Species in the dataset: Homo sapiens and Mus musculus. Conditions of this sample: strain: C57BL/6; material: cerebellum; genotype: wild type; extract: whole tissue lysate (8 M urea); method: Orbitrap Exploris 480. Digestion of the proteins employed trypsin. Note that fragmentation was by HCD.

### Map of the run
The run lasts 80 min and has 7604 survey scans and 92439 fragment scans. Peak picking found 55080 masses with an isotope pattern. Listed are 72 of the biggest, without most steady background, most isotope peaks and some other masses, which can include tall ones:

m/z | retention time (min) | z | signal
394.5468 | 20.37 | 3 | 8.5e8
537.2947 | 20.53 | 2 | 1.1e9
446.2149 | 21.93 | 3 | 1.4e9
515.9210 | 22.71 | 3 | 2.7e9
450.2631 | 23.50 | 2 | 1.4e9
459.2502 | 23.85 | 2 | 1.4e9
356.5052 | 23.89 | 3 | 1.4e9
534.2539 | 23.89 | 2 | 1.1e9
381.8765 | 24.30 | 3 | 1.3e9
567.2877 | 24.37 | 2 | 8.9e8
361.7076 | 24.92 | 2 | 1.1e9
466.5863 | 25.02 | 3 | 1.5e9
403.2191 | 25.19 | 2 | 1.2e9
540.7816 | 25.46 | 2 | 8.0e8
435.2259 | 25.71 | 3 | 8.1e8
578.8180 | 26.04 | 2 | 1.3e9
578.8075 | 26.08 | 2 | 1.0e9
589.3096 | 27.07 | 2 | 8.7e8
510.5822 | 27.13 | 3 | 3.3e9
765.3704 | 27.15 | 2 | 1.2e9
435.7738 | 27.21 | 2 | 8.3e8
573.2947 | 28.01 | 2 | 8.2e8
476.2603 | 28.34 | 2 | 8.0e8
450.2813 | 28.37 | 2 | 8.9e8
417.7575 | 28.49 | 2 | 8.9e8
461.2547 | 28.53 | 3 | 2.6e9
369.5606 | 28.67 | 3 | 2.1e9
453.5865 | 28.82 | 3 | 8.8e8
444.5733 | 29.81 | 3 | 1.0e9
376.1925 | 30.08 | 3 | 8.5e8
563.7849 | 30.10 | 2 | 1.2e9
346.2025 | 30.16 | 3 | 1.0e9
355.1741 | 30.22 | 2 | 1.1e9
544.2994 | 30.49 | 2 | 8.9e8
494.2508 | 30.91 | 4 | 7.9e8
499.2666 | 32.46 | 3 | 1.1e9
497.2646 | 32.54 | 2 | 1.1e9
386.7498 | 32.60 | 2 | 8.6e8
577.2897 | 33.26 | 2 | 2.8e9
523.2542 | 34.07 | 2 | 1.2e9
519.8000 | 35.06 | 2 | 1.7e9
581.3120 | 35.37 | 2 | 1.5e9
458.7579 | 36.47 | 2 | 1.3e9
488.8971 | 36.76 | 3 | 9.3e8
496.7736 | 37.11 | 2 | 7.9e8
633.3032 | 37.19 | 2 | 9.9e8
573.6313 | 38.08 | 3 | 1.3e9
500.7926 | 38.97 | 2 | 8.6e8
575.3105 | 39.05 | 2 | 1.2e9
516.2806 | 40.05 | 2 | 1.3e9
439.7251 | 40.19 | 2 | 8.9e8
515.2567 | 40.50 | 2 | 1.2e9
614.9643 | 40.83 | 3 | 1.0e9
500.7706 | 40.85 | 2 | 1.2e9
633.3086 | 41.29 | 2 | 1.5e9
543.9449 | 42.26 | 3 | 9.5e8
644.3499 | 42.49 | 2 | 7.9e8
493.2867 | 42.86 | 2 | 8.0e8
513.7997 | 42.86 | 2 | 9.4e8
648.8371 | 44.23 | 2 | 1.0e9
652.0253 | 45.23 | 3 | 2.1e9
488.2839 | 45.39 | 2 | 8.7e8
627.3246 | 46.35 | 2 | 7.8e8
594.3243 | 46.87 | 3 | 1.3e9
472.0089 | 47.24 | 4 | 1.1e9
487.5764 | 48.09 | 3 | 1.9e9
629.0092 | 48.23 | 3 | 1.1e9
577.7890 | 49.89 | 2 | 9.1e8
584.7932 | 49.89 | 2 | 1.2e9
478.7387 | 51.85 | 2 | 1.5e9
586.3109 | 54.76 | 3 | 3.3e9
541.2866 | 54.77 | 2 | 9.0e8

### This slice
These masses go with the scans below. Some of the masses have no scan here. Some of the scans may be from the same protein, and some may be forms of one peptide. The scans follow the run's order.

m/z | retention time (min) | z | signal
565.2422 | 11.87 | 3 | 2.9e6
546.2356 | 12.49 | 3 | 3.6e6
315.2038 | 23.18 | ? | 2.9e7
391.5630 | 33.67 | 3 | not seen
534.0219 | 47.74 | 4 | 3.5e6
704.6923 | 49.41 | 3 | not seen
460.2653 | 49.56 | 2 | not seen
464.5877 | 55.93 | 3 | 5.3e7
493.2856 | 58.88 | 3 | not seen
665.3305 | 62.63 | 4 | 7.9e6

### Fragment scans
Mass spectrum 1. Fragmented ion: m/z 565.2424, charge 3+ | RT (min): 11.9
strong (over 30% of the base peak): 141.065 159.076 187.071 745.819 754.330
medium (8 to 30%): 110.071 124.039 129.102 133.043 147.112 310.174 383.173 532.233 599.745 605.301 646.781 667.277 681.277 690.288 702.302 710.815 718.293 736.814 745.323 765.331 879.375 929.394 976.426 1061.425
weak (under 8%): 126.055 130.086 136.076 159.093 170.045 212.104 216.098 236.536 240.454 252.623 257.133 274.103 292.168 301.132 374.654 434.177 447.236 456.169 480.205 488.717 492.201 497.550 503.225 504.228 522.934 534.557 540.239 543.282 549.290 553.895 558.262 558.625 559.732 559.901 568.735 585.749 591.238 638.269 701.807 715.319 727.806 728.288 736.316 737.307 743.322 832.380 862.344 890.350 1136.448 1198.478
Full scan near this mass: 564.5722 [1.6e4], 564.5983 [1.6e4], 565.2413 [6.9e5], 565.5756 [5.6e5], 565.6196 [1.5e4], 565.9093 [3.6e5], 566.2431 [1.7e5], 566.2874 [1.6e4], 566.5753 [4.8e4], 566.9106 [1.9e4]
Explained peaks: 147.112 [y1 +K] | 310.174 [y2 +Y] | 447.236 [y3 +H] | 605.301 [y5 +GT] | 765.331 [y6 +C(cam)] | 383.173 [y6^2] | 879.375 [y7 +N] | 976.426 [y8 +P] | 488.717 [y8^2] | 1136.448 [y9 +C(cam)] | 568.735 [y9^2] | 646.781 [y10^2 +R] | 710.815 [y11^2 +Q] | 754.330 [y12^2 +S] | 503.225 [y12^3] | 187.071 [b2 +GE] | 274.103 [b3 +S] | 558.262 [b5 +QR] | 718.293 [b6 +C(cam)] | 929.394 [b8 +PN] | 129.102 [y1-18] | 130.086 [y1-17] | 374.654 [y6-17^2] | 862.344 [y7-17] | 480.205 [y8-17^2] | 559.732 [y9-18^2] | 638.269 [y10-17^2] | 701.807 [y11-18^2] | 702.302 [y11-17^2] | 745.323 [y12-18^2] | 745.819 [y12-17^2] | 159.076 [a2] | 212.104 [internal PN] | 216.098 [internal SQ] | 110.071 [H immonium] | 133.043 [C(cam) immonium] | 136.076 [Y immonium]
Call: GESQRC(cam)PNC(cam)GTHYK - very high, 99%

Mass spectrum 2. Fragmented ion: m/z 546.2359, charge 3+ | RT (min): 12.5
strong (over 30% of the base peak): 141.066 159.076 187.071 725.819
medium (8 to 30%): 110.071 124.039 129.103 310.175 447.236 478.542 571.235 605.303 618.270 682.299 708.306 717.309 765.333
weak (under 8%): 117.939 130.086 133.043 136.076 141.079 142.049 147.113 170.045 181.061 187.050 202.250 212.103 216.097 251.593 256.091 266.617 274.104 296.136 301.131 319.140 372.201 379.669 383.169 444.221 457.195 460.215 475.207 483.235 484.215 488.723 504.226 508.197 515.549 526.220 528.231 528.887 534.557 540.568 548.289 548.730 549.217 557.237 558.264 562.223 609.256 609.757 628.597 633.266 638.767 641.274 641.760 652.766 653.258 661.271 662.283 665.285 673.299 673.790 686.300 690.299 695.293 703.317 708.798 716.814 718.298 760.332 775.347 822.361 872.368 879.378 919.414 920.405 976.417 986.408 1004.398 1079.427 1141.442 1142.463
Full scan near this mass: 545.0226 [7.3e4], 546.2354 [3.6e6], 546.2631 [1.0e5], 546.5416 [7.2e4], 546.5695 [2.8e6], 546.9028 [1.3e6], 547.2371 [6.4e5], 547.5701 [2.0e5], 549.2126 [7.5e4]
Relative to scan 1, the neutral mass is about 57.02 Da lighter. Recurring here: that scan's y2, y3, y5, y6, y6^2, y7, y8 and y8^2. Shifted by that mass: that scan's b6 to 661.271 (b5 here), b8 to 872.368 (b7 here).
Explained peaks: 147.113 [y1 +K] | 310.175 [y2 +Y] | 447.236 [y3 +H] | 548.289 [y4 +T] | 605.303 [y5 +G] | 765.333 [y6 +C(cam)] | 383.169 [y6^2] | 879.378 [y7 +N] | 976.417 [y8 +P] | 488.723 [y8^2] | 661.271 [b5] | 379.669 [b6^2 +P] | 872.368 [b7 +N] | 129.103 [y1-18] | 130.086 [y1-17] | 483.235 [b4-18] | 484.215 [b4-17] | 508.197 [b8-17^2] | 540.568 [precursor-17^3] | 296.136 [internal GTH] | 372.201 [internal SQR] | 528.231 [internal RC(cam)PN] | 110.071 [H immonium] | 133.043 [C(cam) immonium] | 136.076 [Y immonium]
Call: ESQRC(cam)PNC(cam)GTHYK - very high, 99%

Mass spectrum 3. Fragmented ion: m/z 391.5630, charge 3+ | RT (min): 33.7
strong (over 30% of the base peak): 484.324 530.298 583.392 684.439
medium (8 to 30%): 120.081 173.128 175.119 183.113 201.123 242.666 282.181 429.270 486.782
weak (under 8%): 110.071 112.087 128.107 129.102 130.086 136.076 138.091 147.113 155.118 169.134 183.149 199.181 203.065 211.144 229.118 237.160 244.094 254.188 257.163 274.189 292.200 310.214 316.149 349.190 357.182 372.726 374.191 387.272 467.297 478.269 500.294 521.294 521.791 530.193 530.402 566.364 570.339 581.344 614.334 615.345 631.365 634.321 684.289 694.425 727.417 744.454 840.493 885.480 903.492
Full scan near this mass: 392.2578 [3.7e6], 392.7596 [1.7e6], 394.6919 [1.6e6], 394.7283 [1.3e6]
Explained peaks: 175.119 [y1 +R] | 631.365 [y5] | 744.454 [y6 +L] | 372.726 [y6^2] | 429.270 [y7^2 +I] | 486.782 [y8^2 +D] | 530.298 [y9^2 +S] | 201.123 [b2 +IS] | 316.149 [b3 +D] | 500.294 [y4-17] | 614.334 [y5-17] | 727.417 [y6-17] | 478.269 [y8-17^2] | 521.294 [y9-18^2] | 521.791 [y9-17^2] | 183.113 [b2-18] | 173.128 [a2] | 203.065 [internal SD] | 229.118 [internal DI] | 112.087 [R-17 immonium]
Call: ISDILNSVRR - very high, 99%
Another precursor seems to contribute: VTVPLVR, 2+, precursor 392.26. Ions: 274.189 [y2] | 387.272 [y3] | 484.324 [y4] | 583.392 [y5] | 684.439 [y6]

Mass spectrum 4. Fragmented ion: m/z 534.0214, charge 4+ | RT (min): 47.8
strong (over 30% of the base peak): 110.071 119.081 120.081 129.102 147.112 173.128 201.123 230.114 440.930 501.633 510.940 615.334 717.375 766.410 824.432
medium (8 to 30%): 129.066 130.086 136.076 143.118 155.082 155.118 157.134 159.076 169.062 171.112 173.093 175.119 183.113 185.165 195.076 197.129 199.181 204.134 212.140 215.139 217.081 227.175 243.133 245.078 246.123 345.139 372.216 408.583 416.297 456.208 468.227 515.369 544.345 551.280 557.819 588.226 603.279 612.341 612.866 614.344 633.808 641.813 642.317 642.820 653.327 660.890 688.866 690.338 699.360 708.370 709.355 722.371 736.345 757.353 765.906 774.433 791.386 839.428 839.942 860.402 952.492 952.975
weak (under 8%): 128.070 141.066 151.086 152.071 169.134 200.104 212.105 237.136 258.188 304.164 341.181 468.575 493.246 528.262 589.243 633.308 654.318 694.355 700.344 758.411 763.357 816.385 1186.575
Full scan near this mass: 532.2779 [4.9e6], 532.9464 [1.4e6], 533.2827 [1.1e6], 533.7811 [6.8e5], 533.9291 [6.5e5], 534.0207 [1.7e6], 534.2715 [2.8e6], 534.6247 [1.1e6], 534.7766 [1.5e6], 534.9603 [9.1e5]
Explained peaks: 147.112 [y1 +K] | 416.297 [y3 +LR] | 515.369 [y4 +V] | 258.188 [y4^2] | 557.819 [y10^2] | 372.216 [y10^3] | 615.334 [y11^2 +D] | 688.866 [y12^2 +F] | 717.375 [y13^2 +G] | 765.906 [y14^2 +P] | 510.940 [y14^3] | 839.428 [y15^2 +F] | 159.076 [b2 +GT] | 341.181 [b4 +VT(-h2o)] | 456.208 [b5 +D] | 603.279 [b6 +F] | 757.353 [b8 +PG] | 129.102 [y1-18] | 130.086 [y1-17] | 708.370 [y13-18^2] | 141.066 [b2-18] | 120.081 [F immonium] | 766.410 [y14^2+i]
Call: GTVT(-h2o)DFPGFDGRADAEVLRK - low, 60%; else GTVTD(-h2o)FPGFDGRADAEVLRK - very low, 20%; else GT(-h2o)VTDFPGFDGRADAEVLRK - very low, 10%
The peaks do not settle the modification site.

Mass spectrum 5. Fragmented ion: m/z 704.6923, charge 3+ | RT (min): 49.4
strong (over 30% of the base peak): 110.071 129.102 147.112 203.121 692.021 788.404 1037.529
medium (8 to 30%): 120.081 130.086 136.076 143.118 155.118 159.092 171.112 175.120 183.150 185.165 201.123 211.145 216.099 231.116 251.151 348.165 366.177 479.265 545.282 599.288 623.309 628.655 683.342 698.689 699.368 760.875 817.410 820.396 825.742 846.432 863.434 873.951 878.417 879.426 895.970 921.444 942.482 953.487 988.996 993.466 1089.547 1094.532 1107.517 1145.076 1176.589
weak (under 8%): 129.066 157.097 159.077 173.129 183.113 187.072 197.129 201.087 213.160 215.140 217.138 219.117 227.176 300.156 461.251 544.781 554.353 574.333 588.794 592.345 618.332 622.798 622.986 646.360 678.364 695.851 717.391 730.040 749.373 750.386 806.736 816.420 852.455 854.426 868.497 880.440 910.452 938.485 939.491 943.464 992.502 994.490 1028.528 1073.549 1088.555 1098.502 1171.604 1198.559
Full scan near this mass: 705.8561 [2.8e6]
Explained peaks: 147.112 [y1 +K] | 683.342 [y6] | 820.396 [y7 +H] | 921.444 [y8 +T] | 1107.517 [y9 +W] | 622.798 [y10^2 +H] | 760.875 [y12^2 +LY] | 817.410 [y13^2 +I] | 873.951 [y14^2 +L] | 942.482 [y15^2 +H] | 628.655 [y15^3] | 366.177 [b3 +EVH] | 479.265 [b4 +L] | 592.345 [b5 +I] | 868.497 [b7 +LY] | 129.102 [y1-18] | 130.086 [y1-17] | 348.165 [b3-18] | 461.251 [b4-18] | 574.333 [b5-18] | 910.452 [b15-18^2] | 201.123 [a2] | 698.689 [precursor-18^3] | 110.071 [H immonium] | 120.081 [F immonium] | 136.076 [Y immonium] | 159.092 [W immonium]
Call: EVHLILYHWTHSFSSQK - very high, 99%

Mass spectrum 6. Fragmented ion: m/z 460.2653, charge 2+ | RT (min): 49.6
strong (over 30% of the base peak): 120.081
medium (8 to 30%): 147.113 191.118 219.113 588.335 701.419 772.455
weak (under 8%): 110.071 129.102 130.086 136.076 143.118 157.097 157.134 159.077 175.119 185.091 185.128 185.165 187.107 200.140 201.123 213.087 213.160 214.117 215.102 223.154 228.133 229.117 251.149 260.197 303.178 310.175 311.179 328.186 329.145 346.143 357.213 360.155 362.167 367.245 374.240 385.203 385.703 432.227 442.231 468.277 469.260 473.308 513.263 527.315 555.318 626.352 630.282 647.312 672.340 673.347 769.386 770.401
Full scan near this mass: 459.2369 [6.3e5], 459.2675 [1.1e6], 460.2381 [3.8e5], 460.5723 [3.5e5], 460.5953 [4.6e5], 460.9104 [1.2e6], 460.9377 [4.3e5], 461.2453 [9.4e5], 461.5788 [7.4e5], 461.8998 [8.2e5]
Explained peaks: 147.113 [y1 +K] | 260.197 [y2 +I] | 374.240 [y3 +N] | 473.308 [y4 +V] | 588.335 [y5 +D] | 701.419 [y6 +L] | 772.455 [y7 +A] | 219.113 [b2 +FA] | 129.102 [y1-18] | 130.086 [y1-17] | 357.213 [y3-17] | 191.118 [a2] | 157.134 [internal AL-28] | 185.128 [internal AL] | 187.107 [internal DV-28] | 200.140 [internal NI-28] | 201.123 [internal LD-28] | 214.117 [internal VN] | 215.102 [internal DV] | 228.133 [internal NI] | 229.117 [internal LD] | 328.186 [internal LDV] | 329.145 [internal DVN] | 442.231 [internal LDVN] | 120.081 [F immonium]
Call: FALDVNIK - very high, 99%

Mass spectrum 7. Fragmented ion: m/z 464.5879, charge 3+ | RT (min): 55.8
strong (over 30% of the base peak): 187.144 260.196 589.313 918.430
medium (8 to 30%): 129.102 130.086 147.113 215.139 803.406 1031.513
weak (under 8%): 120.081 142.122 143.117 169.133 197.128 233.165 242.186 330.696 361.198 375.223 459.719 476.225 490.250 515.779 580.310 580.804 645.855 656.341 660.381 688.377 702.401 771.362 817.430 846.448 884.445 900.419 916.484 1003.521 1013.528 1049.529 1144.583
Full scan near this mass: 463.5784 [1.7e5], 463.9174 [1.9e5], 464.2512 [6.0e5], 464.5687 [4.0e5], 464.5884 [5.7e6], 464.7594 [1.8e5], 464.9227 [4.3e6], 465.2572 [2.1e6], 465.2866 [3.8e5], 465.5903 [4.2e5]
Explained peaks: 147.113 [y1 +K] | 260.196 [y2 +L] | 375.223 [y3 +D] | 490.250 [y4 +D] | 589.313 [y5 +V] | 702.401 [y6 +L] | 817.430 [y7 +D] | 515.779 [y9^2 +GR] | 645.855 [y11^2 +LF] | 215.139 [b2 +TL] | 129.102 [y1-18] | 130.086 [y1-17] | 242.186 [y2-18] | 1013.528 [y9-17] | 580.310 [y10-18^2] | 580.804 [y10-17^2] | 197.128 [b2-18] | 187.144 [a2] | 361.198 [internal FGR] | 476.225 [internal FGRD] | 120.081 [F immonium]
Call: TLFGRDLVDDLK - very high, 99%

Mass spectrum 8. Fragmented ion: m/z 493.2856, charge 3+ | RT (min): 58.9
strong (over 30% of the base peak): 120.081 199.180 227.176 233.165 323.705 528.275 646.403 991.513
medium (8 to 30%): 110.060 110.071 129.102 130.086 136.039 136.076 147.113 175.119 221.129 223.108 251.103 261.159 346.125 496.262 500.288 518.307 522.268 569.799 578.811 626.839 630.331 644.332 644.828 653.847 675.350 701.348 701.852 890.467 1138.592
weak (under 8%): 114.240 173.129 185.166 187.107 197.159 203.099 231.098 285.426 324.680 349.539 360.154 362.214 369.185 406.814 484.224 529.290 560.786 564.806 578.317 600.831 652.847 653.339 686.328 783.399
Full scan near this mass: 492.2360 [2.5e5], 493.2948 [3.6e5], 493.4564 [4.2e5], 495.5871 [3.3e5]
Explained peaks: 147.113 [y1 +K] | 646.403 [y5] | 323.705 [y5^2] | 890.467 [y7 +ED] | 991.513 [y8 +T] | 496.262 [y8^2] | 1138.592 [y9 +F] | 569.799 [y9^2] | 227.176 [b2 +II] | 129.102 [y1-18] | 130.086 [y1-17] | 560.786 [y9-18^2] | 199.180 [a2] | 231.098 [internal TE] | 233.165 [internal LF-28] | 261.159 [internal LF] | 346.125 [internal TED] | 369.185 [internal DPR] | 120.081 [F immonium]
Call: IILFTEDPRVFK - very high, 99%

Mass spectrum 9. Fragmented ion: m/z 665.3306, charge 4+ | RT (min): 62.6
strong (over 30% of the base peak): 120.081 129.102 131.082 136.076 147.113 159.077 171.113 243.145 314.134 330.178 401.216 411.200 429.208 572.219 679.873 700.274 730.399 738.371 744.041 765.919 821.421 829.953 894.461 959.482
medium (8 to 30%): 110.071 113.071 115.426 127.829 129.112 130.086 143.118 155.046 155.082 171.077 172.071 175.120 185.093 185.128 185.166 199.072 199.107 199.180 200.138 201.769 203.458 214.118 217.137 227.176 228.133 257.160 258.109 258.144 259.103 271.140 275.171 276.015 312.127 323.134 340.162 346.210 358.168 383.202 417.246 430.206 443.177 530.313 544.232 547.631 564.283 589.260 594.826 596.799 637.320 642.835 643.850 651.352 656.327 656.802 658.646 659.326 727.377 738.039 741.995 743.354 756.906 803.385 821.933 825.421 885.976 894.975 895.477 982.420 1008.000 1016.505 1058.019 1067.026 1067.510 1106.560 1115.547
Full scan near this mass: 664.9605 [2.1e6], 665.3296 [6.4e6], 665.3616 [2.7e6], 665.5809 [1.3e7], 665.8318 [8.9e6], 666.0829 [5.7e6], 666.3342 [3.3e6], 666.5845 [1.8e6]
Explained peaks: 147.113 [y1 +K] | 275.171 [y2 +Q] | 346.210 [y3 +A] | 417.246 [y4 +A] | 594.826 [y10^2] | 679.873 [y12^2 +GL] | 730.399 [y13^2 +T] | 765.919 [y14^2 +A] | 829.953 [y15^2 +Q] | 894.461 [y16^2 +E] | 1016.505 [y18^2 +DE] | 1067.026 [y19^2 +T] | 1115.547 [y20^2 +P] | 744.041 [y20^3] | 159.077 [b2 +AS] | 429.208 [b6] | 129.102 [y1-18] | 130.086 [y1-17] | 257.160 [y2-18] | 258.144 [y2-17] | 756.906 [y14-18^2] | 1008.000 [y18-17^2] | 1058.019 [y19-18^2] | 1106.560 [y20-18^2] | 312.127 [b5-18] | 411.200 [b6-18] | 982.420 [b11-18] | 131.082 [a2] | 401.216 [a6] | 143.118 [internal GL-28] | 171.113 [internal GL] | 172.071 [internal GGG] | 185.128 [internal IA] | 199.107 [internal PT] | 214.118 [internal GGV] | 258.109 [internal EQ] | 259.103 [internal SGGG] | 271.140 [internal AAQ] | 314.134 [internal PTD] | 443.177 [internal PTDE] | 572.219 [internal PTDEE] | 700.274 [internal PTDEEQ] | 129.112 [R immonium]
Call: ASGGGVPTDEEQATGLEREIMIAAQK - very high, 99%

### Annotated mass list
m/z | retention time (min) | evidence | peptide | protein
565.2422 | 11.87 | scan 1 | GESQRC(cam)PNC(cam)GTHYK | Cox5b
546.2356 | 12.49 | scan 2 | ESQRC(cam)PNC(cam)GTHYK | Cox5b
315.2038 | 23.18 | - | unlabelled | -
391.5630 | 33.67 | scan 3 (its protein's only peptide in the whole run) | ISDILNSVRR | Camk2b (rests on one peptide)
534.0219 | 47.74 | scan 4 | GTVT(-h2o)DFPGFDGRADAEVLRK (site uncertain) | Anxa5
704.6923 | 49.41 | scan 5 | EVHLILYHWTHSFSSQK | Gdap1
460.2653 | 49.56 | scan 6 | FALDVNIK | Vps13a
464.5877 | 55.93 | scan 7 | TLFGRDLVDDLK | Anxa5
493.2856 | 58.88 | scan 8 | IILFTEDPRVFK | Vps13a
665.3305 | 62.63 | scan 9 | ASGGGVPTDEEQATGLEREIMIAAQK | Cox5b

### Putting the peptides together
- Scans 1, 2 and 9: 3 peptides of Cytochrome c oxidase subunit 5B, mitochondrial (Cox5b, P19536). These scans cover residues 31-56 and 107-120 of its 128 residues.
- Scans 4 and 7: 2 peptides of Annexin A5 (Anxa5, P48036). These scans cover residues 5-24 and 57-68 of its 319 residues.
- Scans 6 and 8: 2 peptides of Intermembrane lipid transfer protein VPS13A (Vps13a, Q5H8C4). These scans cover residues 1203-1210 and 2491-2502 of its 3166 residues.